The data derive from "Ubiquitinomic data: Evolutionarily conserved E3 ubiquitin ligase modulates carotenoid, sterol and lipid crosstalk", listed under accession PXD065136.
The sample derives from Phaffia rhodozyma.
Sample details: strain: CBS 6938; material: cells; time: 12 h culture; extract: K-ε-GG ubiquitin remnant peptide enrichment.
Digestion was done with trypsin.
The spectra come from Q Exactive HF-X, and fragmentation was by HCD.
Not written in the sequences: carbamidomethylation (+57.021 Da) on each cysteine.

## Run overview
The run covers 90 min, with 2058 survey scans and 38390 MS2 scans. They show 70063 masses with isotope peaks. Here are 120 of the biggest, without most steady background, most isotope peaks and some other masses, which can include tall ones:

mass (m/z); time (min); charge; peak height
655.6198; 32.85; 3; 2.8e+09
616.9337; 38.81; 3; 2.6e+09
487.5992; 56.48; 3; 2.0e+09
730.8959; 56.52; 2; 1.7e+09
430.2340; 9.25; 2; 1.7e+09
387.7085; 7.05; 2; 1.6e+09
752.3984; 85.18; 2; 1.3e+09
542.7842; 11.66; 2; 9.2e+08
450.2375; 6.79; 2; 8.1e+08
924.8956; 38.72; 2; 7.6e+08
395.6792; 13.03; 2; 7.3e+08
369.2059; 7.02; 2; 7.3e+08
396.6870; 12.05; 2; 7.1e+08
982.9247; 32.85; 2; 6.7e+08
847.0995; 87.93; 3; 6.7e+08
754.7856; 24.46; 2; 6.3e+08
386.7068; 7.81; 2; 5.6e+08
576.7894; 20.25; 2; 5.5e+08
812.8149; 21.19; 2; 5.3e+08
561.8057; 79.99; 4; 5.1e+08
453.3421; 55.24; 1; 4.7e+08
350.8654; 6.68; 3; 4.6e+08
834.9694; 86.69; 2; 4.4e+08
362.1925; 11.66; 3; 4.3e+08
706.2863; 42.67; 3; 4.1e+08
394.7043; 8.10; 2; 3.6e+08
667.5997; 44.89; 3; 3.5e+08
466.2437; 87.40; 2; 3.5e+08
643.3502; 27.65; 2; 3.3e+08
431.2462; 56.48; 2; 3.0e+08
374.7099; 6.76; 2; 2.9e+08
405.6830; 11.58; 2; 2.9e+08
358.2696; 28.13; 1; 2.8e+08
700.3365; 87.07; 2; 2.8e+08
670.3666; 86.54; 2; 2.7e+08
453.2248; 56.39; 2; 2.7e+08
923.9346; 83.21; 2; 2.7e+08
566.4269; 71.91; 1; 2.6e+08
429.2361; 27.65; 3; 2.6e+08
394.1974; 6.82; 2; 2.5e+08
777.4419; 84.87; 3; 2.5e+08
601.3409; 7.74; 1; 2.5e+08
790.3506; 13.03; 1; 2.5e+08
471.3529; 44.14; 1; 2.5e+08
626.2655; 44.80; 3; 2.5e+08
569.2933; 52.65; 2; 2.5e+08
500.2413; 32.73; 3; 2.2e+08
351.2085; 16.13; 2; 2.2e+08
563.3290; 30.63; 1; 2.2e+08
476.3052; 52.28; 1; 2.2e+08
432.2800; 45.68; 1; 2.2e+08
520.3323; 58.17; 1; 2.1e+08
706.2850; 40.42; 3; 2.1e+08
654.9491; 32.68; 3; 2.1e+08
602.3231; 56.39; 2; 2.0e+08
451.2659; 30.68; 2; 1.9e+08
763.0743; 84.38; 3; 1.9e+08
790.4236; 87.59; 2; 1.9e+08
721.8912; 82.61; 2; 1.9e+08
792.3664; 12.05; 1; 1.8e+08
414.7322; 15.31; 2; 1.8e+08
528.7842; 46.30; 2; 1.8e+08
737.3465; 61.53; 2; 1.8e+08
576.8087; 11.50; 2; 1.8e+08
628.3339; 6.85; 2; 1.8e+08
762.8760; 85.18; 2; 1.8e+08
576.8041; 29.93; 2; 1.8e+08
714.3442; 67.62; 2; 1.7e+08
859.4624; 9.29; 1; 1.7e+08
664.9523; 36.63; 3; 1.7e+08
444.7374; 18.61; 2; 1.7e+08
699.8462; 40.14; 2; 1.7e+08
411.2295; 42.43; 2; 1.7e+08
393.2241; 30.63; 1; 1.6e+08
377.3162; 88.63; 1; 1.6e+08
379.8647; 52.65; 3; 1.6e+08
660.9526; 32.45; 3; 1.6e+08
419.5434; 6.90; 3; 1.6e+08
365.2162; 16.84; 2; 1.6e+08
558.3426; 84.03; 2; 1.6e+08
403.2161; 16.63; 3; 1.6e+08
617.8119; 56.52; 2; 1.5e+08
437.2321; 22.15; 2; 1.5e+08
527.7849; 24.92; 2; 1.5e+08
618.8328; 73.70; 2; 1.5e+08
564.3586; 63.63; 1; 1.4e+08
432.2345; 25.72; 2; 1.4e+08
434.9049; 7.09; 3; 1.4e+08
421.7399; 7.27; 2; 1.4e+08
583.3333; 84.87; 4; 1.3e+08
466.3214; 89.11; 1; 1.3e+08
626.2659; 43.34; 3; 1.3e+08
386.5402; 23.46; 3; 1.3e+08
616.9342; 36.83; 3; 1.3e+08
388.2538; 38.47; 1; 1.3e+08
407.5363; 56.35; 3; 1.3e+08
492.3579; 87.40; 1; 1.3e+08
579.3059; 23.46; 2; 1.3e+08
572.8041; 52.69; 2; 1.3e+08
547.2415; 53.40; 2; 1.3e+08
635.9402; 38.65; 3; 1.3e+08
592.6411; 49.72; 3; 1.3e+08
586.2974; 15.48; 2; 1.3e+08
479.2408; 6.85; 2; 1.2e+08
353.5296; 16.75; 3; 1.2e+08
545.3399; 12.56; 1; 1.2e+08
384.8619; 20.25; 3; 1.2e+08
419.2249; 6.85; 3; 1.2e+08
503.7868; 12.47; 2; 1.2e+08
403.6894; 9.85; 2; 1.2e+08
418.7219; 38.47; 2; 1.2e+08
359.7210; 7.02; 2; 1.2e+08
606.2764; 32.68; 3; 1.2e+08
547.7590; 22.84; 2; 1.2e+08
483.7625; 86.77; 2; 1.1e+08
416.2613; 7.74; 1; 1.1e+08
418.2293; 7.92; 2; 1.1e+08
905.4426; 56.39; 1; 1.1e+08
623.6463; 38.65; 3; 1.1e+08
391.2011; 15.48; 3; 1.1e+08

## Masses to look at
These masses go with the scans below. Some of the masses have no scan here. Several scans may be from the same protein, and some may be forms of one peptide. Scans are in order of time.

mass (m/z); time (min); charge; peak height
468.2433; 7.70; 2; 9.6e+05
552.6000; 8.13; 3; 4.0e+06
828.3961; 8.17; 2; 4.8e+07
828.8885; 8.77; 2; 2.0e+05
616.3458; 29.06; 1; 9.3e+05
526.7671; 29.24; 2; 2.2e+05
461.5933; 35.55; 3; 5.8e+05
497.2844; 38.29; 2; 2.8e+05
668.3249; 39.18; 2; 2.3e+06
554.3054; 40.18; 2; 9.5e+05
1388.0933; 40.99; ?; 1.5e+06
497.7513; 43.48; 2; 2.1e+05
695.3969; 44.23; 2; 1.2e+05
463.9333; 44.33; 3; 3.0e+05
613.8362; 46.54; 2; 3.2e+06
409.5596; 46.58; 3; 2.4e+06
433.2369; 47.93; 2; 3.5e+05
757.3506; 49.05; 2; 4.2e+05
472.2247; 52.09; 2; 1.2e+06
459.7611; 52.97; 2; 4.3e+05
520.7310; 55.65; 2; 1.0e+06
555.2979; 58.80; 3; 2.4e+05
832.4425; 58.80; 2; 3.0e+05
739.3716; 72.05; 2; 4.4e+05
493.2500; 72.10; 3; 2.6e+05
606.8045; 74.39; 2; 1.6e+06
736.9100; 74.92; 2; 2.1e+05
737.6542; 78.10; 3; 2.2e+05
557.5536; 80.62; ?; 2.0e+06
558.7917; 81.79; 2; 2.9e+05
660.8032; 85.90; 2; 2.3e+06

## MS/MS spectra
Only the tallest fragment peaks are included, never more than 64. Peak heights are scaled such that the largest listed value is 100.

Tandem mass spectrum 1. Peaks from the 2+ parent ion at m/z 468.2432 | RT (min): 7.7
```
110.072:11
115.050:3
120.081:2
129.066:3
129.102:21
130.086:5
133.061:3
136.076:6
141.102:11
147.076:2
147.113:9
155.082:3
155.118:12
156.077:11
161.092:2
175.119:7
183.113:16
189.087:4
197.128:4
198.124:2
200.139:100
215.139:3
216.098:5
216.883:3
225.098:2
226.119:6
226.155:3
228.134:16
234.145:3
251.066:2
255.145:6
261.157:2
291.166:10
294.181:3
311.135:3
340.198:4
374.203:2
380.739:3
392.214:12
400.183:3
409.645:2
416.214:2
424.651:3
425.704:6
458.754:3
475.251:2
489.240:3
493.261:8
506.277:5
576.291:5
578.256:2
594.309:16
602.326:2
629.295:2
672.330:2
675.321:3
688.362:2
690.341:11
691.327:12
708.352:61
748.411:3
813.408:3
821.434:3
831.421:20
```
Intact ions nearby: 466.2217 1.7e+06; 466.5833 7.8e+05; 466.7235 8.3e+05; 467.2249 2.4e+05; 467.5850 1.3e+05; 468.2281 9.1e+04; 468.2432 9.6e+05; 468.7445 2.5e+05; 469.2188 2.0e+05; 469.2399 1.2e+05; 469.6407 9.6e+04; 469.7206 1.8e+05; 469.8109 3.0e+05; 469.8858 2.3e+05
Peaks accounted for: 147.113 is y1 +K | 234.145 is y2 +S | 291.166 is y3 +G | 392.214 is y4 +T | 493.261 is y5 +T | 594.309 is y6 +T | 708.352 is y7 +N | 821.434 is y8 +I | 228.134 is b2 +NI | 129.102 is y1-H2O | 130.086 is y1-NH3 | 374.203 is y4-H2O | 475.251 is y5-H2O | 690.341 is y7-H2O | 691.327 is y7-NH3 | 200.139 is a2 | 216.098 is internal NT
Peptide: NINTTTGSK, probability 99%
Source protein: Polyadenylate-binding protein (A0A0F7ST56, Phaffia rhodozyma)

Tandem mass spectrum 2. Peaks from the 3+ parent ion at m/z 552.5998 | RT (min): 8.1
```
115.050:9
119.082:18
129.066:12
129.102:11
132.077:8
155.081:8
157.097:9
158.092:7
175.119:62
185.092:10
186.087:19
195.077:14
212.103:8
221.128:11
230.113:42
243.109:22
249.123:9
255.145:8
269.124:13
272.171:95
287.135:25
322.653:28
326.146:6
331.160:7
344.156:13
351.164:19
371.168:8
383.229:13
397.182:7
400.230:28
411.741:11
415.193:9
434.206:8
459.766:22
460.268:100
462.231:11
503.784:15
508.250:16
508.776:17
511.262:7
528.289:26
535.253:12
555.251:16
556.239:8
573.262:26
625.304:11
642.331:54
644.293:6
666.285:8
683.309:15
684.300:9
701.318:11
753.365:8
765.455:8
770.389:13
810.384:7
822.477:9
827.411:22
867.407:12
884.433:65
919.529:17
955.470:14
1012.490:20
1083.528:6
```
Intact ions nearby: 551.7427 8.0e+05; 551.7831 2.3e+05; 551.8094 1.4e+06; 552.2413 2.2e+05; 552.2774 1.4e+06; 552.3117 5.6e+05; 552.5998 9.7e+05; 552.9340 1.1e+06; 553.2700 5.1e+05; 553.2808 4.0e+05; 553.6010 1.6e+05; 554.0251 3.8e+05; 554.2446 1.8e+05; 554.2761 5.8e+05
Peaks accounted for: 175.119 is y1 +R | 272.171 is y2 +P | 400.230 is y3 +Q | 528.289 is y4 +Q | 642.331 is y5 +N | 770.389 is y6 +Q | 827.411 is y7 +G | 884.433 is y8 +G | 955.470 is y9 +A | 1012.490 is y10 +G | 1083.528 is y11 +A | 230.113 is b2 +TQ | 331.160 is b3 +T | 573.262 is b6 +GGQ | 644.293 is b7 +A | 701.318 is b8 +G | 158.092 is y1-NH3 | 255.145 is y2-NH3 | 511.262 is y4-NH3 | 625.304 is y5-NH3 | 753.365 is y6-NH3 | 810.384 is y7-NH3 | 867.407 is y8-NH3 | 434.206 is y8-NH3^2+ | 212.103 is b2-H2O | 555.251 is b6-H2O | 556.239 is b6-NH3 | 683.309 is b8-H2O | 684.300 is b8-NH3 | 115.050 is internal GG | 129.066 is internal AG | 186.087 is internal GQ | 243.109 is internal QN | 269.124 is internal QTG-H2O | 287.135 is internal QTG | 344.156 is internal QTGG | 371.168 is internal QNQ
Peptide: TQTGGQAGAGGQNQQPR, probability 99%
Source protein: Polyadenylate-binding protein (A0A0F7ST56, Phaffia rhodozyma)

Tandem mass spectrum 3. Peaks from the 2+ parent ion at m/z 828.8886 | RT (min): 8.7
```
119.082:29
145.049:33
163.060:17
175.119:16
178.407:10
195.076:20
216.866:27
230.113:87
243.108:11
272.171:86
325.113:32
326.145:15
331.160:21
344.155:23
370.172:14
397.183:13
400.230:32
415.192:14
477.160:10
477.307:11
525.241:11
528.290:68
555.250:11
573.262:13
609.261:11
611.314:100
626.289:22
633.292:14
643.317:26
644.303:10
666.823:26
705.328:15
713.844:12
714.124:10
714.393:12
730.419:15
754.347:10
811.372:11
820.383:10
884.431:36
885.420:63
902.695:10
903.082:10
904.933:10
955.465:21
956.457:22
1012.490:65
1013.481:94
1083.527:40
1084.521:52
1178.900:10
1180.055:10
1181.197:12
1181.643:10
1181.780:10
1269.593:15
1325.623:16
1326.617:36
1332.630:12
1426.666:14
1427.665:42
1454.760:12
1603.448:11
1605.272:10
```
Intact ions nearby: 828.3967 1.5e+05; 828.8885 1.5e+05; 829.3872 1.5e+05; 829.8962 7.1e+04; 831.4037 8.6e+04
Against scan 2, this peptide measures about 0.99 Da heavier. The peaks in common include scan 2's b2, b3, b6, b7, y1, y2, y3 and y4. Moved by the same mass: scan 2's y5 to 643.317, y8 to 885.420, y9 to 956.457, y10 to 1013.481, y11 to 1084.521.
Peaks accounted for: 175.119 is y1 +R | 272.171 is y2 +P | 400.230 is y3 +Q | 528.290 is y4 +Q | 643.317 is y5 +N[Deamidated] | 885.420 is y8 +GGQ | 956.457 is y9 +A | 1013.481 is y10 +G | 1084.521 is y11 +A | 1269.593 is y13 +GQ | 1326.617 is y14 +G | 1427.665 is y15 +T | 230.113 is b2 +TQ | 331.160 is b3 +T | 573.262 is b6 +GGQ | 644.303 is b7 +A | 705.328 is y15-H2O^2+ | 370.172 is b4-H2O | 555.250 is b6-H2O | 626.289 is b7-H2O | 754.347 is b9-H2O | 811.372 is b10-H2O | 820.383 is p-NH3^2+ | 243.108 is internal GGQ | 344.155 is internal QTGG
Peptide: TQTGGQAGAGGQN[Deamidated]QQPR, probability 98%
Source protein: Polyadenylate-binding protein (A0A0F7ST56, Phaffia rhodozyma)

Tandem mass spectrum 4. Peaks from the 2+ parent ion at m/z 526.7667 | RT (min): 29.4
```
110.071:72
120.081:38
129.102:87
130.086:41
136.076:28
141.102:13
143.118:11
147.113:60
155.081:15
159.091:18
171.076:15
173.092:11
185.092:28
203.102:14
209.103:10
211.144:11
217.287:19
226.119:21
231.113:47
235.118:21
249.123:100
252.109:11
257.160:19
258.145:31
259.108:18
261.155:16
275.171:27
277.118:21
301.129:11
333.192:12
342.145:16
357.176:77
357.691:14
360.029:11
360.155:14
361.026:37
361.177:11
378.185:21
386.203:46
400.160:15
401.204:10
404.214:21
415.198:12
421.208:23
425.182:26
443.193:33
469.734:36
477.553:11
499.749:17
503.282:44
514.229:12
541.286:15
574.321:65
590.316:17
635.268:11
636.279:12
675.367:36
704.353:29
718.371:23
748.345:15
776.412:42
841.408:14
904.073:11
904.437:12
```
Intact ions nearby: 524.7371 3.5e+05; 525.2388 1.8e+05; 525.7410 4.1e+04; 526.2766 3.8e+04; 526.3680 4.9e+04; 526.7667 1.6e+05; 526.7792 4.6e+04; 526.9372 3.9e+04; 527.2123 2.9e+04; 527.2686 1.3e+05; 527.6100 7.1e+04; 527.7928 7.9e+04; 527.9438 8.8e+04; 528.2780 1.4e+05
Peaks accounted for: 147.113 is y1 +K | 275.171 is y2 +Q | 404.214 is y3 +E | 503.282 is y4 +V | 574.321 is y5 +A | 675.367 is y6 +T | 776.412 is y7 +T | 277.118 is b2 +EF | 129.102 is y1-H2O | 130.086 is y1-NH3 | 257.160 is y2-H2O | 258.145 is y2-NH3 | 386.203 is y3-H2O | 259.108 is b2-H2O | 360.155 is b3-H2O | 249.123 is a2 | 357.176 is internal VEQ | 401.204 is internal TAVE | 421.208 is internal FTTA | 120.081 is immonium F
Peptide: EFTTAVEQK, probability 99%
Source protein: Polyadenylate-binding protein (A0A0F7ST56, Phaffia rhodozyma)

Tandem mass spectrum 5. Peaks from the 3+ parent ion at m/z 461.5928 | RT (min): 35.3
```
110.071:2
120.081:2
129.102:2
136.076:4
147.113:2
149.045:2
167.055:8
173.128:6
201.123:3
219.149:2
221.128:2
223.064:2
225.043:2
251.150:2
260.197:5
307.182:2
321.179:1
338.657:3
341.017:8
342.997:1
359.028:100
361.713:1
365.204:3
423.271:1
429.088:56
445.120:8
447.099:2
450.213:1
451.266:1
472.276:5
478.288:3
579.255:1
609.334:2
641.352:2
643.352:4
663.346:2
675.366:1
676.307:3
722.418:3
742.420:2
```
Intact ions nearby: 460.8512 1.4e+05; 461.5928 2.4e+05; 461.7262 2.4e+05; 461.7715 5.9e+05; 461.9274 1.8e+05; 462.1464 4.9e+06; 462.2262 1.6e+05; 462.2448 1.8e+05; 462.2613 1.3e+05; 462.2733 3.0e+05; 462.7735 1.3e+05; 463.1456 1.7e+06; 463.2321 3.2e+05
Peaks accounted for: 643.352 is y6 | 742.420 is y7 +V | 365.204 is b3 +RAH | 478.288 is b4 +L | 641.352 is b5 +Y | 321.179 is b5^2+ | 110.071 is immonium H | 136.076 is immonium Y
Peptide: RAHLYVGNLSPR, probability 55%; else another sequence or form, probability 45%
Source protein: Polyadenylate-binding protein (A0A0F7ST56, Phaffia rhodozyma), if the peptide is right

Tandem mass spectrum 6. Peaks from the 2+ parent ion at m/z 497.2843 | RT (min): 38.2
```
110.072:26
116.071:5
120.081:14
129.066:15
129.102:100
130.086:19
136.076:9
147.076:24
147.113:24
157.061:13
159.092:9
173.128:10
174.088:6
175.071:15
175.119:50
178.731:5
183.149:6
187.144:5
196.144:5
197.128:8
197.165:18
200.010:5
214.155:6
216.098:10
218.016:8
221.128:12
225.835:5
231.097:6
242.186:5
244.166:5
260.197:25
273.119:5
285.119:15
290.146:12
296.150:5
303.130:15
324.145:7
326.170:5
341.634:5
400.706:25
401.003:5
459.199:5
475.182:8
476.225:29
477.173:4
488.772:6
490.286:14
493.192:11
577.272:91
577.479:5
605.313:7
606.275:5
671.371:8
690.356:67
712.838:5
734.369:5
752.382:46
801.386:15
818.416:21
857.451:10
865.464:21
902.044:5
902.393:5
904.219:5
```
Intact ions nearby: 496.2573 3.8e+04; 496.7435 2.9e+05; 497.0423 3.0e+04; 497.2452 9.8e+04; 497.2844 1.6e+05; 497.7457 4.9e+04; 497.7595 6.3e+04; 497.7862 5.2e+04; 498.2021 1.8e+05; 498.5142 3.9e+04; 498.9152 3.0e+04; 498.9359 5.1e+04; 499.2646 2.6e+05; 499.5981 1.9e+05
Peaks accounted for: 147.113 is y1 +K | 260.197 is y2 +I | 490.286 is y4 +TE | 605.313 is y5 +D | 752.382 is y6 +F | 865.464 is y7 +I | 242.186 is b2 +KI | 734.369 is b6 | 129.102 is y1-H2O | 130.086 is y1-NH3 | 488.772 is p-NH3^2+ | 120.081 is immonium F
Peptide: KIFDTEIK, probability 99%
Source protein: Polyadenylate-binding protein (A0A0F7ST56, Phaffia rhodozyma)
Likely also present: SSQITWDR (2+), giving 175.071 is b2 | 175.119 is y1 | 290.146 is y2 | 303.130 is b3 | 476.225 is y3 | 577.272 is y4 | 690.356 is y5 | 818.416 is y6

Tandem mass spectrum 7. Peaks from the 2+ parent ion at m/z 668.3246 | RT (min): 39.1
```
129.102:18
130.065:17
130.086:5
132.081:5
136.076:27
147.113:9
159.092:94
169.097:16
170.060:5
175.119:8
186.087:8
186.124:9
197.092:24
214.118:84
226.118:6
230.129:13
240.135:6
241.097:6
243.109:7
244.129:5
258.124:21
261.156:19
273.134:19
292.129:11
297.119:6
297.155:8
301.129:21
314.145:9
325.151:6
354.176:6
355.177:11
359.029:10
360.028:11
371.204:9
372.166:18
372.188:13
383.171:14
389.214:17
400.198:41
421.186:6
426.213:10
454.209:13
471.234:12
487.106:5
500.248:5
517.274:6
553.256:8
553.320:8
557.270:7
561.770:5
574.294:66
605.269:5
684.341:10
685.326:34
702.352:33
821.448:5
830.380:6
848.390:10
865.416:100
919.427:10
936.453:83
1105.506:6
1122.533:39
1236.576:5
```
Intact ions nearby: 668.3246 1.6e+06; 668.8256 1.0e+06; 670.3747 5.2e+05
Peaks accounted for: 147.113 is y1 +K | 261.156 is y2 +N | 389.214 is y3 +Q | 517.274 is y4 +Q | 574.294 is y5 +G | 702.352 is y6 +Q | 865.416 is y7 +Y | 936.453 is y8 +A | 1122.533 is y9 +W | 561.770 is y9^2+ | 1236.576 is y10 +N | 214.118 is b2 +VN | 400.198 is b3 +W | 471.234 is b4 +A | 129.102 is y1-H2O | 130.086 is y1-NH3 | 244.129 is y2-NH3 | 371.204 is y3-H2O | 372.188 is y3-NH3 | 500.248 is y4-NH3 | 557.270 is y5-NH3 | 685.326 is y6-NH3 | 848.390 is y7-NH3 | 919.427 is y8-NH3 | 1105.506 is y9-NH3 | 553.256 is y9-NH3^2+ | 197.092 is b2-NH3 | 383.171 is b3-NH3 | 454.209 is b4-NH3 | 186.124 is a2 | 186.087 is internal QG | 230.129 is internal WA-CO | 243.109 is internal QN | 258.124 is internal WA | 273.134 is internal NW-CO | 292.129 is internal YQ | 301.129 is internal NW | 314.145 is internal QGQ | 372.166 is internal NWA | 421.186 is internal WAY | 136.076 is immonium Y | 159.092 is immonium W
Peptide: VNWAYQGQQNK, probability 99%
Source protein: Polyadenylate-binding protein (A0A0F7ST56, Phaffia rhodozyma)

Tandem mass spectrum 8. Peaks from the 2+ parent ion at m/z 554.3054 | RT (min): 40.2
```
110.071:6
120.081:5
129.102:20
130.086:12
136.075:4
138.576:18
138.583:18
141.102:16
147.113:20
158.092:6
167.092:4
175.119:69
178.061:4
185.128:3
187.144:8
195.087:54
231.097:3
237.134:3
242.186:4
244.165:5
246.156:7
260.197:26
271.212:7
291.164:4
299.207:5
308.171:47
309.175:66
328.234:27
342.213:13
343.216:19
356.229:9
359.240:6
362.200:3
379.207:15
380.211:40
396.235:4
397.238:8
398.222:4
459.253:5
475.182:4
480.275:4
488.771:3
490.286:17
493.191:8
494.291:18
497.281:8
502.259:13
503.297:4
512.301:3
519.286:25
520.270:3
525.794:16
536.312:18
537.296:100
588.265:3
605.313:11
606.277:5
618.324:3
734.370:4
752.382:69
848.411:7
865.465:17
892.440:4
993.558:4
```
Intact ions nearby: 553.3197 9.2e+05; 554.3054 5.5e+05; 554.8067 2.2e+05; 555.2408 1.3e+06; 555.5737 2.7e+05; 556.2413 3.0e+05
Against scan 6, the neutral mass is about 114.04 Da heavier. Recurring here: that scan's y1, y2, y4, y5, y6 and y7. Shifted by that mass: scan 6's b2 to 356.229, b6 to 848.411.
Peaks accounted for: 147.113 is y1 +K | 260.197 is y2 +I | 490.286 is y4 +TE | 605.313 is y5 +D | 752.382 is y6 +F | 865.465 is y7 +I | 356.229 is b2 +K[GG]I | 503.297 is b3 +F | 618.324 is b4 +D | 848.411 is b6 +TE | 129.102 is y1-H2O | 130.086 is y1-NH3 | 242.186 is y2-H2O | 237.134 is y4-NH3^2+ | 734.370 is y6-H2O | 328.234 is a2 | 493.191 is internal FDTE | 120.081 is immonium F
Peptide: K[GG]IFDTEIK, probability 99%
Source protein: Polyadenylate-binding protein (A0A0F7ST56, Phaffia rhodozyma)

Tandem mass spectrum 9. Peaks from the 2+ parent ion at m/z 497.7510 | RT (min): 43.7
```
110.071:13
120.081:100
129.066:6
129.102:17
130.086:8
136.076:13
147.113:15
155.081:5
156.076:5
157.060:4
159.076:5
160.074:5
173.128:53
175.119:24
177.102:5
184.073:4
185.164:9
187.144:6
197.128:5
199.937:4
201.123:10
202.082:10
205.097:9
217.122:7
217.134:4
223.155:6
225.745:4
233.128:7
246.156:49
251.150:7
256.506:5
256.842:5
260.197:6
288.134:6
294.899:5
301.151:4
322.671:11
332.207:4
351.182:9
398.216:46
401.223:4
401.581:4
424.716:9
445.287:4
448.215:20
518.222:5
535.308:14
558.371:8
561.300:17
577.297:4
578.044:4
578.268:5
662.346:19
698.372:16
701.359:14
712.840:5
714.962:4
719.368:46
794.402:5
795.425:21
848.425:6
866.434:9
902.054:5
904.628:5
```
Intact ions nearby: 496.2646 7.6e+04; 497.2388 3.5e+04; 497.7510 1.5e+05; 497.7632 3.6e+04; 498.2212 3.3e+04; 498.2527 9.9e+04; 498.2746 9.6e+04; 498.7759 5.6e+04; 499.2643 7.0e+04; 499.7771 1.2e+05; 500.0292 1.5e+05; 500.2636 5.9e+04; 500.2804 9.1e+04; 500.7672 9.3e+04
Peaks accounted for: 175.119 is y1 +R | 246.156 is y2 +A | 448.215 is y4 +SD | 561.300 is y5 +L | 662.346 is y6 +T | 719.368 is y7 +G | 866.434 is y8 +F | 129.066 is b2 +GA | 322.671 is y6-H2O^2+ | 701.359 is y7-H2O | 351.182 is y7-H2O^2+ | 848.425 is y8-H2O | 424.716 is y8-H2O^2+ | 159.076 is internal GT | 173.128 is internal LS-CO | 177.102 is internal FG-CO | 201.123 is internal LS | 205.097 is internal FG | 120.081 is immonium F
Peptide: GAFGTLSDAR, probability 99%
Source protein: Polyadenylate-binding protein (A0A0F7ST56, Phaffia rhodozyma)

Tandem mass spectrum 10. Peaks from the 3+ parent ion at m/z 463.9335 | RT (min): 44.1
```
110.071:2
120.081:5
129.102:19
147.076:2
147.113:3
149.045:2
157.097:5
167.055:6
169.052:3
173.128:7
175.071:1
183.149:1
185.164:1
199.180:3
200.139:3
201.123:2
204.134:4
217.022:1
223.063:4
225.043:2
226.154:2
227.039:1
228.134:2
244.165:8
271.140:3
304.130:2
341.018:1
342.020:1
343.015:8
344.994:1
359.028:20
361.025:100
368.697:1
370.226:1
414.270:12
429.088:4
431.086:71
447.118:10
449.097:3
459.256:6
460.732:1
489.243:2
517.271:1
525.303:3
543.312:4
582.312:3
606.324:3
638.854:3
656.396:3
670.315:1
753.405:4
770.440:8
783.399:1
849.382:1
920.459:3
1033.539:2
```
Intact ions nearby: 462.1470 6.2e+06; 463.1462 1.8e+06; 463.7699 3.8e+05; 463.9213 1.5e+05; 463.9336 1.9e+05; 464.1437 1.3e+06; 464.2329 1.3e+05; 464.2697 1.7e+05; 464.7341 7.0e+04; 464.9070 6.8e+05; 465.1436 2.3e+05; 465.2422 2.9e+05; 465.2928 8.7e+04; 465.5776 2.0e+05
Peaks accounted for: 147.113 is y1 +K | 244.165 is y2 +P | 582.312 is y10^2+ | 638.854 is y11^2+ +L | 1033.539 is b9 | 517.271 is b9^2+ | 129.102 is y1-H2O | 226.154 is y2-H2O | 199.180 is a2 | 110.071 is immonium H
Peptide: ILSRPDVDHLPK, probability 90%
Source protein: Polyadenylate-binding protein (A0A0F7ST56, Phaffia rhodozyma)
Likely also present: GVNLEPIGK (2+), giving 157.097 is b2 | 204.134 is y2 | 271.140 is b3 | 414.270 is y4 | 543.312 is y5 | 656.396 is y6 | 770.440 is y7

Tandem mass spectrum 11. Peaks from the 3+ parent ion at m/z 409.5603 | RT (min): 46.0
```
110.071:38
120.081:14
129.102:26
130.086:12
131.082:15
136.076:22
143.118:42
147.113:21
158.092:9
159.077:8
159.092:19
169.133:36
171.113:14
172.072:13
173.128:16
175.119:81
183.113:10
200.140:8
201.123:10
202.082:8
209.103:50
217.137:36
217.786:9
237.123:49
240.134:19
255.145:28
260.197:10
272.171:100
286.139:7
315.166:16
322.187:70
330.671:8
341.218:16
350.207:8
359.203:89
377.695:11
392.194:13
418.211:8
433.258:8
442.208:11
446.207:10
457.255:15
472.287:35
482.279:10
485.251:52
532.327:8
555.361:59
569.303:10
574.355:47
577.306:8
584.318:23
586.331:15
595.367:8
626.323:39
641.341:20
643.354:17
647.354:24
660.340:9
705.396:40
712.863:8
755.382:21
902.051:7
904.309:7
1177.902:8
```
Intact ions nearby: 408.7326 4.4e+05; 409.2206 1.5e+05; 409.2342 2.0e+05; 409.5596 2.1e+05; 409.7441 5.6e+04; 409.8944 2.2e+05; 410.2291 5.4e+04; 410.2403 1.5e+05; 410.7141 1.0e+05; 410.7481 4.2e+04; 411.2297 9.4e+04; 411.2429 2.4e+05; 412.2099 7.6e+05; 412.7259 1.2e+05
Peaks accounted for: 175.119 is y1 +R | 272.171 is y2 +P | 359.203 is y3 +S | 472.287 is y4 +L | 586.331 is y5 +N | 643.354 is y6 +G | 209.103 is b2 +AH | 322.187 is b3 +L | 485.251 is b4 +Y | 584.318 is b5 +V | 641.341 is b6 +G | 755.382 is b7 +N | 158.092 is y1-NH3 | 255.145 is y2-NH3 | 569.303 is y5-NH3 | 626.323 is y6-NH3 | 457.255 is a4 | 172.072 is internal GN | 173.128 is internal LS-CO | 183.113 is internal LS-H2O | 201.123 is internal LS | 315.166 is internal NLS | 110.071 is immonium H | 136.076 is immonium Y
Peptide: AHLYVGNLSPR, probability 99%
Source protein: Polyadenylate-binding protein (A0A0F7ST56, Phaffia rhodozyma)

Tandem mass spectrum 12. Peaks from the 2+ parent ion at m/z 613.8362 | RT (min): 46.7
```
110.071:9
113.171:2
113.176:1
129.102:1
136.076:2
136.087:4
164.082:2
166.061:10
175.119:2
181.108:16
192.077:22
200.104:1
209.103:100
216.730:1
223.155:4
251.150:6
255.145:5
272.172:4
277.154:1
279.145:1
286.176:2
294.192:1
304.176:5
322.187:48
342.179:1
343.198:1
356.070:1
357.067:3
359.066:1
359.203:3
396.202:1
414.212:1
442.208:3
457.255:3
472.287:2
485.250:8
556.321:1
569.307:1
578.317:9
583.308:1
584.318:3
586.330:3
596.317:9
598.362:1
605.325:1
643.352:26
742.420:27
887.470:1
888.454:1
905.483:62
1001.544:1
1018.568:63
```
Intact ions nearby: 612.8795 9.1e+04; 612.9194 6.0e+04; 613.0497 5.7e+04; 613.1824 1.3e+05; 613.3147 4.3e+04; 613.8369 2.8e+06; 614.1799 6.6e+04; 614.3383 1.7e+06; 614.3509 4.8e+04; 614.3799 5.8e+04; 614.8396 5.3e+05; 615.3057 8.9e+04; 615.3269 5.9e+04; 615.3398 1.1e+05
Same neutral mass as scan 11, at another charge. Recurring here: that scan's b4, b5, y1, y2, y3, y4, y5 and y6.
Peaks accounted for: 175.119 is y1 +R | 272.172 is y2 +P | 359.203 is y3 +S | 472.287 is y4 +L | 586.330 is y5 +N | 643.352 is y6 +G | 742.420 is y7 +V | 905.483 is y8 +Y | 1018.568 is y9 +L | 578.317 is y10^2+ +H | 209.103 is b2 +AH | 322.187 is b3 +L | 485.250 is b4 +Y | 584.318 is b5 +V | 255.145 is y2-NH3 | 342.179 is y3-NH3 | 569.307 is y5-NH3 | 887.470 is y8-H2O | 888.454 is y8-NH3 | 1001.544 is y9-NH3 | 304.176 is b3-H2O | 181.108 is a2 | 294.192 is a3 | 457.255 is a4 | 556.321 is a5 | 605.325 is p-NH3^2+ | 223.155 is internal HL-CO | 251.150 is internal HL | 277.154 is internal LY | 414.212 is internal HLY | 110.071 is immonium H | 136.076 is immonium Y
Peptide: AHLYVGNLSPR, probability 99%
Source protein: Polyadenylate-binding protein (A0A0F7ST56, Phaffia rhodozyma)

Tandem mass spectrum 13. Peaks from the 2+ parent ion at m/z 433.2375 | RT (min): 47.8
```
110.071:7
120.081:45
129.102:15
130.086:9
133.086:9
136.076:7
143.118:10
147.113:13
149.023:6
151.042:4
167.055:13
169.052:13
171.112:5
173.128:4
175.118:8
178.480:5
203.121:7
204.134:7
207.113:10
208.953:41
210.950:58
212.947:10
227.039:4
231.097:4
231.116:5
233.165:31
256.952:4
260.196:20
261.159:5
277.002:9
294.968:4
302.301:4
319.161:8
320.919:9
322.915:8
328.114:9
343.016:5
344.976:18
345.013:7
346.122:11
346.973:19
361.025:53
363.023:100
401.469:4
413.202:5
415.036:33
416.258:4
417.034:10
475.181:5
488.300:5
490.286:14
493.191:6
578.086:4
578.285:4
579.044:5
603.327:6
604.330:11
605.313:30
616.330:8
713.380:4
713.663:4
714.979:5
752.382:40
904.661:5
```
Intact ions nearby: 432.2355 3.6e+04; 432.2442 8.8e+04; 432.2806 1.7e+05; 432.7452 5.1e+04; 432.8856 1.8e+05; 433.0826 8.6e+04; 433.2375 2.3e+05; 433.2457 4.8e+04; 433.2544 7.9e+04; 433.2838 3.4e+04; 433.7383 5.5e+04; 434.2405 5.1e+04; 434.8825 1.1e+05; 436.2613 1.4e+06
Against scan 6, this peptide measures about 128.09 Da lighter. Shared peaks include that scan's y1, y2, y4, y5 and y6.
Peaks accounted for: 147.113 is y1 +K | 260.196 is y2 +I | 490.286 is y4 +TE | 605.313 is y5 +D | 752.382 is y6 +F | 261.159 is b2 +IF | 129.102 is y1-H2O | 130.086 is y1-NH3 | 233.165 is a2 | 328.114 is internal DTE-H2O | 346.122 is internal DTE | 493.191 is internal FDTE | 120.081 is immonium F
Peptide: IFDTEIK, probability 90%
Source protein: Polyadenylate-binding protein (A0A0F7ST56, Phaffia rhodozyma)

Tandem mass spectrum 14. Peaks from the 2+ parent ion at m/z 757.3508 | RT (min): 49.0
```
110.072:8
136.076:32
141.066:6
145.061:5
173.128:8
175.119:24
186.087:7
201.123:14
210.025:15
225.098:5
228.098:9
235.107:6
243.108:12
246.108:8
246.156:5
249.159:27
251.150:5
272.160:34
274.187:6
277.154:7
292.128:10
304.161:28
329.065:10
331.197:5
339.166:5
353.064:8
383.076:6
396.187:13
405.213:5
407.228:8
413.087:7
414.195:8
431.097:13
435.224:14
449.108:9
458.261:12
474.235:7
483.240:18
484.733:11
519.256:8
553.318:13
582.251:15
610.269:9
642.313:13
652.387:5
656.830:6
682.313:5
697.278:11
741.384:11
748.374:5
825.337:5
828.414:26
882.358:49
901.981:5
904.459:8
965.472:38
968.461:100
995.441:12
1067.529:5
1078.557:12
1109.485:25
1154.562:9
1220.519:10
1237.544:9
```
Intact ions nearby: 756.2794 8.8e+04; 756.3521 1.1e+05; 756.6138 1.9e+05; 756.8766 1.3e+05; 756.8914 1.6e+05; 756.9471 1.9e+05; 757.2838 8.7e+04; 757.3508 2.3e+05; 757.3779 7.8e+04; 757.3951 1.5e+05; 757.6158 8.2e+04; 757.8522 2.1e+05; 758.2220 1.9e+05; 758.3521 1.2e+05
Peaks accounted for: 175.119 is y1 +R | 304.161 is y2 +E | 582.251 is y4 +YD | 697.278 is y5 +D | 825.337 is y6 +Q | 882.358 is y7 +G | 995.441 is y8 +L | 1109.485 is y9 +N | 1237.544 is y10 +Q | 277.154 is b2 +IY | 405.213 is b3 +Q | 519.256 is b4 +N | 1220.519 is y10-NH3 | 610.269 is y10-H2O^2+ | 249.159 is a2 | 414.195 is internal LGQD | 136.076 is immonium Y
Peptide: IYQNLGQDYDER, probability 99%
Source protein: Polyadenylate-binding protein (A0A0F7ST56, Phaffia rhodozyma)

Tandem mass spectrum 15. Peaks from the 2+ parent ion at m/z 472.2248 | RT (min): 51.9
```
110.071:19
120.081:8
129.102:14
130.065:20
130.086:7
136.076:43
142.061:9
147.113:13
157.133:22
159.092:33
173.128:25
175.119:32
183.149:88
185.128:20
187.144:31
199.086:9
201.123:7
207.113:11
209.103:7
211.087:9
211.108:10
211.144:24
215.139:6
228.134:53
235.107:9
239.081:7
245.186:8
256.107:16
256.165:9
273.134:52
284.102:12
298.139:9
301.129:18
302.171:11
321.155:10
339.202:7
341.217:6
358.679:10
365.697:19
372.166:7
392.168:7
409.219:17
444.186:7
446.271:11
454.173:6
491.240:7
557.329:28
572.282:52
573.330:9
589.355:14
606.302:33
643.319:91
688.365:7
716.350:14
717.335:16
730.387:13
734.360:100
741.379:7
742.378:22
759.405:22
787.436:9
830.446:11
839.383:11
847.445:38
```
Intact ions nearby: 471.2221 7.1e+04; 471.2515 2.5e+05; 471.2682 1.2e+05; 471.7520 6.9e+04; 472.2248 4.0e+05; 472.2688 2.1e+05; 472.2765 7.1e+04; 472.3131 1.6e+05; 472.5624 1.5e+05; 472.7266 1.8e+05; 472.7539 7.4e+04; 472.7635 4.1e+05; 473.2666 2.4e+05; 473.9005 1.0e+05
Peaks accounted for: 175.119 is y1 +R | 409.219 is y3 +AY | 572.282 is y4 +Y | 643.319 is y5 +A | 301.129 is b2 +NW | 372.166 is b3 +A | 321.155 is y2-NH3 | 284.102 is b2-NH3 | 273.134 is a2 | 136.076 is immonium Y | 159.092 is immonium W
Peptide: NWAYAYR, probability 95%
Source protein: Heparinase II/III-like (A0A0F7SH99, Phaffia rhodozyma)
Likely also present: LAAMPEALK (2+), giving 147.113 is y1 | 185.128 is b2 | 256.165 is b3 | 557.329 is y5 | 688.365 is y6 | 759.405 is y7 | 830.446 is y8

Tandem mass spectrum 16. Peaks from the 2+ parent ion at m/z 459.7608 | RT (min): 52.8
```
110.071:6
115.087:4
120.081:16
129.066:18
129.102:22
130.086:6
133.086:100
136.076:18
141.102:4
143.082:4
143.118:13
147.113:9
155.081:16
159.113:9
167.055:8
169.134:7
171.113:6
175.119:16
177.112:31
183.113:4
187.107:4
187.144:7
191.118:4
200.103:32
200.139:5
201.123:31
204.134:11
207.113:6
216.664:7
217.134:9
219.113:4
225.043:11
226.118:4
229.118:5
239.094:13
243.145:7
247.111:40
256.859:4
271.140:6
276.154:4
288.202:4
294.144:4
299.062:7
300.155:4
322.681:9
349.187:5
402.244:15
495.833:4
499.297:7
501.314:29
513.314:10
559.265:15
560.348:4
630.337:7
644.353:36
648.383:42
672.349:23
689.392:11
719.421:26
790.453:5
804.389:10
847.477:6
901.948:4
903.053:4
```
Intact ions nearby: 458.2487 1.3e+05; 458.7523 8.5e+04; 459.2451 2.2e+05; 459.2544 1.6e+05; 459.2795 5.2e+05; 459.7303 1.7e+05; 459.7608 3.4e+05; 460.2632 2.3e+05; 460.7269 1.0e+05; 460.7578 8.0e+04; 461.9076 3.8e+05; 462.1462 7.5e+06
Peaks accounted for: 175.119 is y1 +R | 288.202 is y2 +L | 402.244 is y3 +N | 501.314 is y4 +V | 648.383 is y5 +F | 719.421 is y6 +A | 790.453 is y7 +A | 847.477 is y8 +G | 129.066 is b2 +AG | 200.103 is b3 +A | 271.140 is b4 +A | 243.145 is a4 | 120.081 is immonium F
Peptide: AGAAFVNLR, probability 99%
Source protein: Polyadenylate-binding protein (A0A0F7ST56, Phaffia rhodozyma)

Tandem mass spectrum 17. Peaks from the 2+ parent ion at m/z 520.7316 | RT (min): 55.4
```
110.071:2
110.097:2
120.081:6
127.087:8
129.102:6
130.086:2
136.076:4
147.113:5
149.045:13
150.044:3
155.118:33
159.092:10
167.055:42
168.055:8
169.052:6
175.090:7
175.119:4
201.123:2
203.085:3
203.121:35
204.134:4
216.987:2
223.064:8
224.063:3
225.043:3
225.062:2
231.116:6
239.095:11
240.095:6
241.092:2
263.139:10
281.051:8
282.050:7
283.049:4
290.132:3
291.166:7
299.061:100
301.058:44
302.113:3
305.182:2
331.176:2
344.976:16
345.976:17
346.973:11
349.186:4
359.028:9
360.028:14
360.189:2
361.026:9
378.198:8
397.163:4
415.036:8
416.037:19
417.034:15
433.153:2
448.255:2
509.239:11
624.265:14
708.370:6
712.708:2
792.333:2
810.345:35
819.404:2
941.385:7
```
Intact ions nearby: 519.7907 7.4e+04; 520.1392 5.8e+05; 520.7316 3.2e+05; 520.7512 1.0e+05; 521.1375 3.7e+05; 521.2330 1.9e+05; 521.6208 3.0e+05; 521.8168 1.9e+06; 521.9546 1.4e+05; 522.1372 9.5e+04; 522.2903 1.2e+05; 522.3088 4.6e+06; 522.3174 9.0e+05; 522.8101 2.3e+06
Peaks accounted for: 147.113 is y1 +K | 204.134 is y2 +G | 291.166 is y3 +S | 378.198 is y4 +S | 509.239 is y5 +M | 624.265 is y6 +D | 810.345 is y7 +W | 941.385 is y8 +M | 231.116 is b2 +VM | 129.102 is y1-H2O | 130.086 is y1-NH3 | 360.189 is y4-H2O | 792.333 is y7-H2O | 397.163 is y7-NH3^2+ | 203.121 is a2 | 433.153 is internal MWD | 159.092 is immonium W
Peptide: VMWDMSSGK, probability 99%
Source protein: Polyadenylate-binding protein (A0A0F7ST56, Phaffia rhodozyma)

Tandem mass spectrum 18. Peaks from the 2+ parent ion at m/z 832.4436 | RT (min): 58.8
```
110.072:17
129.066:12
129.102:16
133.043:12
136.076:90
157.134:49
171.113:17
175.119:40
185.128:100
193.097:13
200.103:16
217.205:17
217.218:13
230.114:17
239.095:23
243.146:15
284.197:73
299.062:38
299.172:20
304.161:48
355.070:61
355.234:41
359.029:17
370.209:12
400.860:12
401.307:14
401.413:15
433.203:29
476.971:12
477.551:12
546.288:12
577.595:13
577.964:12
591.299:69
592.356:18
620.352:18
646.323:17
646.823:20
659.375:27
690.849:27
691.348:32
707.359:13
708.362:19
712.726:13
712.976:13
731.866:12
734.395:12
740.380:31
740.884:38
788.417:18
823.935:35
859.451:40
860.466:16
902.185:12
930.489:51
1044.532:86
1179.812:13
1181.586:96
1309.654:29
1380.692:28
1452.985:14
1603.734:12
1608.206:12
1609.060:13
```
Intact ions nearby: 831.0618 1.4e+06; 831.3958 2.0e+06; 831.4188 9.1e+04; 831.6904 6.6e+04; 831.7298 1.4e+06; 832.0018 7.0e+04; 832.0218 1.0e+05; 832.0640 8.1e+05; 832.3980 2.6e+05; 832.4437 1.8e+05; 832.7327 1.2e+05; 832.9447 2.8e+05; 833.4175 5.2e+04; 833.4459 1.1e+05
Peaks accounted for: 175.119 is y1 +R | 304.161 is y2 +E | 433.203 is y3 +E | 546.288 is y4 +I | 659.375 is y5 +L | 788.417 is y6 +E | 859.451 is y7 +A | 930.489 is y8 +A | 1044.532 is y9 +N | 1181.586 is y10 +H | 591.299 is y10^2+ | 1309.654 is y11 +Q | 1380.692 is y12 +A | 690.849 is y12^2+ | 740.380 is y13^2+ +V | 185.128 is b2 +AI | 284.197 is b3 +V | 355.234 is b4 +A | 620.352 is b6 +QH | 734.395 is b7 +N | 646.323 is y11-H2O^2+ | 731.866 is y13-NH3^2+ | 157.134 is a2 | 592.356 is a6 | 823.935 is p-NH3^2+ | 171.113 is internal VA | 200.103 is internal AQ | 299.172 is internal VAQ | 110.072 is immonium H | 646.823 is y11-H2O^2+ iso1 | 691.348 is y12^2+ iso1 | 740.884 is y13^2+ iso1
Peptide: AIVAQHNAAELIEER, probability 99%
Source protein: Polyadenylate-binding protein (A0A0F7ST56, Phaffia rhodozyma)

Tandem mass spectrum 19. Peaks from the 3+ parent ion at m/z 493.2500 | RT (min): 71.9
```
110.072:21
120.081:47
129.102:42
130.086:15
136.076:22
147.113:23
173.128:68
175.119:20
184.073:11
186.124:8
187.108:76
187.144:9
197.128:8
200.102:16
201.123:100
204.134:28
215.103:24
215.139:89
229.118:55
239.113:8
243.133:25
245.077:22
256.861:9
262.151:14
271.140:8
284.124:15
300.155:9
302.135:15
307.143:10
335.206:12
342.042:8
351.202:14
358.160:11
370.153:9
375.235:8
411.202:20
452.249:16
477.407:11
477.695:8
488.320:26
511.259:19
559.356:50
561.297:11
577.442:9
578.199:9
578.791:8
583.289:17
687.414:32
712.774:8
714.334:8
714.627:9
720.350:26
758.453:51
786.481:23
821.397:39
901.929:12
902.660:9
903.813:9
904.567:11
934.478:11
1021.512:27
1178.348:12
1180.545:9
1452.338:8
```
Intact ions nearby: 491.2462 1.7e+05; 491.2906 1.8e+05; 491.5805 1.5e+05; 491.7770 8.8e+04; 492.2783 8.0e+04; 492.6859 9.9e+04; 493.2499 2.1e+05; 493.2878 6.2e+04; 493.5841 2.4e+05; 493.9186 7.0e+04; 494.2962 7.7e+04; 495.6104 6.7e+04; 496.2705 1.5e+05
Peaks accounted for: 147.113 is y1 +K | 204.134 is y2 +G | 351.202 is y3 +F | 452.249 is y4 +T | 583.289 is y5 +M | 720.350 is y6 +H | 821.397 is y7 +T | 411.202 is y7^2+ | 934.478 is y8 +I | 1021.512 is y9 +S | 511.259 is y9^2+ | 243.133 is b2 +LE | 358.160 is b3 +D | 129.102 is y1-H2O | 130.086 is y1-NH3 | 186.124 is y2-H2O | 187.108 is y2-NH3 | 215.139 is a2 | 284.124 is internal DVS-H2O | 302.135 is internal DVS | 370.153 is internal THM | 110.072 is immonium H | 120.081 is immonium F
Peptide: LEDVSITHMTFGK, probability 99%
Source protein: Polyadenylate-binding protein (A0A0F7ST56, Phaffia rhodozyma)
Likely also present: DLAQALISR (2+), giving 175.119 is y1 | 229.118 is b2 | 262.151 is y2 | 300.155 is b3 | 375.235 is y3 | 488.320 is y4 | 559.356 is y5 | 687.414 is y6 | 758.453 is y7

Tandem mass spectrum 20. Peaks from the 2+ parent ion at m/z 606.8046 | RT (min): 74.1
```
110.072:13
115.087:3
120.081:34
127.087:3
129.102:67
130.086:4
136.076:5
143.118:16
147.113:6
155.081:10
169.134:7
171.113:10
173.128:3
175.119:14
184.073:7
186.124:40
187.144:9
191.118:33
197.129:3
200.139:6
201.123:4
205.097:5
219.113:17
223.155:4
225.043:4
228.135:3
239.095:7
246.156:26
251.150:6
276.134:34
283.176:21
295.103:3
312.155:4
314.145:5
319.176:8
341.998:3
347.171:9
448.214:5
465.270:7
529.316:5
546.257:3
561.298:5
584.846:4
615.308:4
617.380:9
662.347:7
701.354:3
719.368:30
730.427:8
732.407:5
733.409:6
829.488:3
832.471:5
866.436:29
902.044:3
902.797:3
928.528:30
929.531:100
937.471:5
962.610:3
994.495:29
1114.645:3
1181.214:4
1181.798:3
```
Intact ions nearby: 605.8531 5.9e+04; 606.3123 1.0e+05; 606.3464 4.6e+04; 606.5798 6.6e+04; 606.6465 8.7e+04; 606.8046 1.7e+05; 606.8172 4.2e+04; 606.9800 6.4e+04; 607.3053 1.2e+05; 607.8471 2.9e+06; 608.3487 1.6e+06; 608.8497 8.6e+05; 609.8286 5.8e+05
Against scan 9, this peptide measures about 218.11 Da heavier. Recurring here: scan 9's y1, y2, y4, y5, y6, y7 and y8. Moved by the same mass: that scan's b2 to 347.171 (b4 here).
Peaks accounted for: 175.119 is y1 +R | 246.156 is y2 +A | 448.214 is y4 +SD | 561.298 is y5 +L | 662.347 is y6 +T | 719.368 is y7 +G | 866.436 is y8 +F | 937.471 is y9 +A | 994.495 is y10 +G | 219.113 is b2 +AF | 276.134 is b3 +G | 347.171 is b4 +A | 701.354 is y7-H2O | 191.118 is a2 | 319.176 is a4 | 120.081 is immonium F
Peptide: AFGAFGTLSDAR, probability 99%
Source protein: Polyadenylate-binding protein (A0A0F7ST56, Phaffia rhodozyma)

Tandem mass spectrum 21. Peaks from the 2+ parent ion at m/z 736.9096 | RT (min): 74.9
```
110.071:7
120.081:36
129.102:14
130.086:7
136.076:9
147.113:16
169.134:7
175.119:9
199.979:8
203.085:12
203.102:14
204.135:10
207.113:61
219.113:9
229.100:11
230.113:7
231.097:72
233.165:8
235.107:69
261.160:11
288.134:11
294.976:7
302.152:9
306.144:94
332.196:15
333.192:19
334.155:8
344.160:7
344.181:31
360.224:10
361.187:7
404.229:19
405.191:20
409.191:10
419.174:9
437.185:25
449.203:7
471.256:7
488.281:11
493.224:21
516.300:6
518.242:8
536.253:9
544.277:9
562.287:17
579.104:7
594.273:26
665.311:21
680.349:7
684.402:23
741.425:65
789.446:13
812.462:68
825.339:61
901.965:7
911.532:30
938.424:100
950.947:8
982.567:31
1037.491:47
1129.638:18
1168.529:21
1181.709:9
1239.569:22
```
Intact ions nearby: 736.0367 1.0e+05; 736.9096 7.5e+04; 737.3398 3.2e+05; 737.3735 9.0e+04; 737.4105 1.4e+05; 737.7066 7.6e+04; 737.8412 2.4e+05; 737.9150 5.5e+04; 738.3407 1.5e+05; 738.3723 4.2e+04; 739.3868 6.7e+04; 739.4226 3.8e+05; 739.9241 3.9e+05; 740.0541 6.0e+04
Peaks accounted for: 147.113 is y1 +K | 360.224 is y3 +NV | 488.281 is y4 +Q | 684.402 is y6 +PV | 741.425 is y7 +G | 812.462 is y8 +A | 911.532 is y9 +V | 982.567 is y10 +A | 1129.638 is y11 +F | 231.097 is b2 +TE | 344.181 is b3 +I | 562.287 is b5 +FA | 129.102 is y1-H2O | 130.086 is y1-NH3 | 471.256 is y4-NH3 | 544.277 is b5-H2O | 203.102 is a2 | 332.196 is internal IFA | 120.081 is immonium F
Peptide: TEIFAVAGPVQNVK, probability 99%
Source protein: Polyadenylate-binding protein (A0A0F7ST56, Phaffia rhodozyma)

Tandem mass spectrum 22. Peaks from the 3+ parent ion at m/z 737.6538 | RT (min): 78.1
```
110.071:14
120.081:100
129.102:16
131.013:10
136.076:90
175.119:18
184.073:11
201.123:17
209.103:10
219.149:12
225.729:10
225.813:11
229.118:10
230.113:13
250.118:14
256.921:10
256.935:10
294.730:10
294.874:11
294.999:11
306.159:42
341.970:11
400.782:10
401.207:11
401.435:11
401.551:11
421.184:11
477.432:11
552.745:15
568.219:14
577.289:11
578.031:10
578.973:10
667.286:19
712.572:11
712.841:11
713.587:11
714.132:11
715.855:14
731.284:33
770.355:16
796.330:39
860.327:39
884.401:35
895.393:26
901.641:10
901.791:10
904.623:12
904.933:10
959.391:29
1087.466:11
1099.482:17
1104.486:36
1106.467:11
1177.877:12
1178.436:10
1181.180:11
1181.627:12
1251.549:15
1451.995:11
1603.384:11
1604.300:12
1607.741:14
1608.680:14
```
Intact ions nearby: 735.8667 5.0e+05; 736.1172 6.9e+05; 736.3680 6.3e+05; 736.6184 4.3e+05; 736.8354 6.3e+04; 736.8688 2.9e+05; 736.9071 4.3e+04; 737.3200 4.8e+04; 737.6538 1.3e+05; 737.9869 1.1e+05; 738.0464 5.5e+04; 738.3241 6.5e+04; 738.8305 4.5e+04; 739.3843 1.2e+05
Peaks accounted for: 175.119 is y1 +R | 306.159 is y2 +M | 421.184 is y3 +D | 568.219 is y4 +M[Oxidation] | 731.284 is y5 +Y | 860.327 is y6 +E | 959.391 is y7 +V | 1106.467 is y8 +F | 770.355 is b7 | 884.401 is b8 +N | 1104.486 is b10 +YG | 552.745 is b10^2+ | 1251.549 is b11 +F | 895.393 is b15^2+ | 667.286 is y5-CH4SO | 796.330 is y6-CH4SO | 1099.482 is y9-CH4SO | 1087.466 is b10-NH3 | 250.118 is a2 | 201.123 is internal VE-CO | 229.118 is internal VE | 110.071 is immonium H | 120.081 is immonium F | 136.076 is immonium Y
Peptide: NYQHGGLNYGFVEYM[Oxidation]DMR isolated at M+1, probability 99%
Source protein: Polyadenylate-binding protein (A0A0F7ST56, Phaffia rhodozyma)

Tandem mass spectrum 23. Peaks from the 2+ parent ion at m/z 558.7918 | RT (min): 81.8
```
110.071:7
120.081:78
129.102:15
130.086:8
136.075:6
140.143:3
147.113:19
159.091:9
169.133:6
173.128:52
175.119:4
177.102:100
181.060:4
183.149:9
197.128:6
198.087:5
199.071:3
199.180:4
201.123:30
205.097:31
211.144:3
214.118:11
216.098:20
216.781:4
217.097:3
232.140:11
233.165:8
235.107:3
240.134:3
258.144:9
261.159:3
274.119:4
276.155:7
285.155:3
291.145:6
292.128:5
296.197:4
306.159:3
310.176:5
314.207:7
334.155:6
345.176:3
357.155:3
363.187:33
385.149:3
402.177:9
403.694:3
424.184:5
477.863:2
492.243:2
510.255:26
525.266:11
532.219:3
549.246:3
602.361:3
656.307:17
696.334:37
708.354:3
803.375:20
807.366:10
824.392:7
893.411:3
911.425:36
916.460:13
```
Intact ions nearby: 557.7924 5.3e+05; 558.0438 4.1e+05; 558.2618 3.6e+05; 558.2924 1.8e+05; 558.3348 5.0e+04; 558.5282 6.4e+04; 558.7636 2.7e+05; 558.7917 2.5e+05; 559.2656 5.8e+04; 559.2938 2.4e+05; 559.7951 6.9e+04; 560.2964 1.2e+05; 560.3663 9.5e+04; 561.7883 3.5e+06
Peaks accounted for: 147.113 is y1 +K | 310.176 is y2 +Y | 525.266 is y5 +GSA | 656.307 is y6 +M | 803.375 is y7 +F | 916.460 is y8 +L | 201.123 is b2 +SL | 314.207 is b3 +L | 129.102 is y1-H2O | 130.086 is y1-NH3 | 296.197 is b3-H2O | 173.128 is a2 | 198.087 is internal GSA-H2O | 216.098 is internal GSA | 120.081 is immonium F | 136.075 is immonium Y
Peptide: SLLFMGSAYK, probability 99%
Source protein: Heparinase II/III-like (A0A0F7SH99, Phaffia rhodozyma)

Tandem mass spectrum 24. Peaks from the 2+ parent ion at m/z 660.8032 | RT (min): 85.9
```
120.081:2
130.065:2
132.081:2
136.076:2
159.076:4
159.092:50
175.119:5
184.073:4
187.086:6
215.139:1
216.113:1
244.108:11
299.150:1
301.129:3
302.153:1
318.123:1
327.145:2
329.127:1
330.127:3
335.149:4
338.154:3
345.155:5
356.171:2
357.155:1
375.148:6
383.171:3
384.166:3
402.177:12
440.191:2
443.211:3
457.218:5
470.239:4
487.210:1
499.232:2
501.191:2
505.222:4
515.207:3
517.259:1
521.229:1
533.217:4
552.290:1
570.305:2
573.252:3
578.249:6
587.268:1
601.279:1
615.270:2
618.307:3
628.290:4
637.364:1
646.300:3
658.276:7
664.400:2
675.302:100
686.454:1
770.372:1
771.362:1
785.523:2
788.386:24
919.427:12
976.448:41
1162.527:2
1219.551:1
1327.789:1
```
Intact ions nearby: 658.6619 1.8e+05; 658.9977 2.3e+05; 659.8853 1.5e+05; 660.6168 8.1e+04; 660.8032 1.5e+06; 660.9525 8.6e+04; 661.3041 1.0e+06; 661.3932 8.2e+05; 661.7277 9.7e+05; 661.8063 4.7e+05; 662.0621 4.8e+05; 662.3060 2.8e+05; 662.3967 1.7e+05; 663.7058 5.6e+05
Peaks accounted for: 175.119 is y1 +R | 335.149 is y2 +C | 521.229 is y3 +W | 578.249 is y4 +G | 675.302 is y5 +P | 338.154 is y5^2+ | 788.386 is y6 +L | 919.427 is y7 +M | 976.448 is y8 +G | 1162.527 is y9 +W | 1219.551 is y10 +G | 159.076 is b2 +TG | 345.155 is b3 +W | 402.177 is b4 +G | 533.217 is b5 +M | 646.300 is b6 +L | 318.123 is y2-NH3 | 658.276 is y5-NH3 | 771.362 is y6-NH3 | 573.252 is y9-NH3^2+ | 327.145 is b3-H2O | 384.166 is b4-H2O | 515.207 is b5-H2O | 628.290 is b6-H2O | 505.222 is a5 | 618.307 is a6 | 216.113 is internal GW-CO | 244.108 is internal GW | 301.129 is internal GWG | 302.153 is internal GML | 375.148 is internal WGM | 501.191 is internal PGWC | 159.092 is immonium W
Peptide: TGWGMLPGWCR, probability 99%
Source protein: F-box domain-containing protein (A0A0F7SSX8, Phaffia rhodozyma)

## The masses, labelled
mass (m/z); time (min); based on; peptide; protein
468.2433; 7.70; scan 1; NINTTTGSK; Polyadenylate-binding protein (A0A0F7ST56)
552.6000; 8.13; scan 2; TQTGGQAGAGGQNQQPR; Polyadenylate-binding protein (A0A0F7ST56)
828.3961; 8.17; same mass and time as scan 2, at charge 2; TQTGGQAGAGGQNQQPR; Polyadenylate-binding protein (A0A0F7ST56)
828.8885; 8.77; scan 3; TQTGGQAGAGGQN[Deamidated]QQPR; Polyadenylate-binding protein (A0A0F7ST56)
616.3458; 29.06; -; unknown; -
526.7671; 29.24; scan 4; EFTTAVEQK; Polyadenylate-binding protein (A0A0F7ST56)
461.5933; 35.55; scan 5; RAHLYVGNLSPR (uncertain); Polyadenylate-binding protein (A0A0F7ST56), if the peptide is right
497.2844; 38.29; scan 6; KIFDTEIK; Polyadenylate-binding protein (A0A0F7ST56)
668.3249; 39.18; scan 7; VNWAYQGQQNK; Polyadenylate-binding protein (A0A0F7ST56)
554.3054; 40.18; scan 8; K[GG]IFDTEIK; Polyadenylate-binding protein (A0A0F7ST56)
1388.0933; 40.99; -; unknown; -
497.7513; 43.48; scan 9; GAFGTLSDAR; Polyadenylate-binding protein (A0A0F7ST56)
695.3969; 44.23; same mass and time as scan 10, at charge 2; ILSRPDVDHLPK; Polyadenylate-binding protein (A0A0F7ST56)
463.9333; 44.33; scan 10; ILSRPDVDHLPK; Polyadenylate-binding protein (A0A0F7ST56)
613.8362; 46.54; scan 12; AHLYVGNLSPR; Polyadenylate-binding protein (A0A0F7ST56)
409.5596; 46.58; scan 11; AHLYVGNLSPR; Polyadenylate-binding protein (A0A0F7ST56)
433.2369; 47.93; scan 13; IFDTEIK; Polyadenylate-binding protein (A0A0F7ST56)
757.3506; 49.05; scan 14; IYQNLGQDYDER; Polyadenylate-binding protein (A0A0F7ST56)
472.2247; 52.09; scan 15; NWAYAYR; Heparinase II/III-like (A0A0F7SH99)
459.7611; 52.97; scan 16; AGAAFVNLR; Polyadenylate-binding protein (A0A0F7ST56)
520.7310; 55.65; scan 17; VMWDMSSGK; Polyadenylate-binding protein (A0A0F7ST56)
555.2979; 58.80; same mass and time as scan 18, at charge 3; AIVAQHNAAELIEER; Polyadenylate-binding protein (A0A0F7ST56)
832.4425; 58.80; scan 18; AIVAQHNAAELIEER; Polyadenylate-binding protein (A0A0F7ST56)
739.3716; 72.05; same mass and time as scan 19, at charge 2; LEDVSITHMTFGK; Polyadenylate-binding protein (A0A0F7ST56)
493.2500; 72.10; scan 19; LEDVSITHMTFGK; Polyadenylate-binding protein (A0A0F7ST56)
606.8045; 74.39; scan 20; AFGAFGTLSDAR; Polyadenylate-binding protein (A0A0F7ST56)
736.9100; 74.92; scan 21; TEIFAVAGPVQNVK; Polyadenylate-binding protein (A0A0F7ST56)
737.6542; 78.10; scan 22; NYQHGGLNYGFVEYM[Oxidation]DMR isolated at M+1; Polyadenylate-binding protein (A0A0F7ST56)
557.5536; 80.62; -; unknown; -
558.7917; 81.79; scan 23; SLLFMGSAYK; Heparinase II/III-like (A0A0F7SH99)
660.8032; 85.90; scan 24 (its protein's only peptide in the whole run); TGWGMLPGWCR; F-box domain-containing protein (A0A0F7SSX8) (rests on one peptide)

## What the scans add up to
- Scans 1, 2, 3, 4, 6, 7, 8, 9, 10, 11, 12, 13, 14, 16, 17, 18, 19, 20, 21 and 22: 17 peptides of Polyadenylate-binding protein (A0A0F7ST56, Phaffia rhodozyma). These scans cover residues 75-83, 94-117, 129-143, 165-186, 231-239, 326-336, 343-356, 362-379, 392-410, 436-456 and 497-513 of its 736 residues. Scan 5 may belong here too.
- Scans 15 and 23: 2 peptides of Heparinase II/III-like (A0A0F7SH99, Phaffia rhodozyma). These scans cover residues 245-251 and 470-479 of its 812 residues.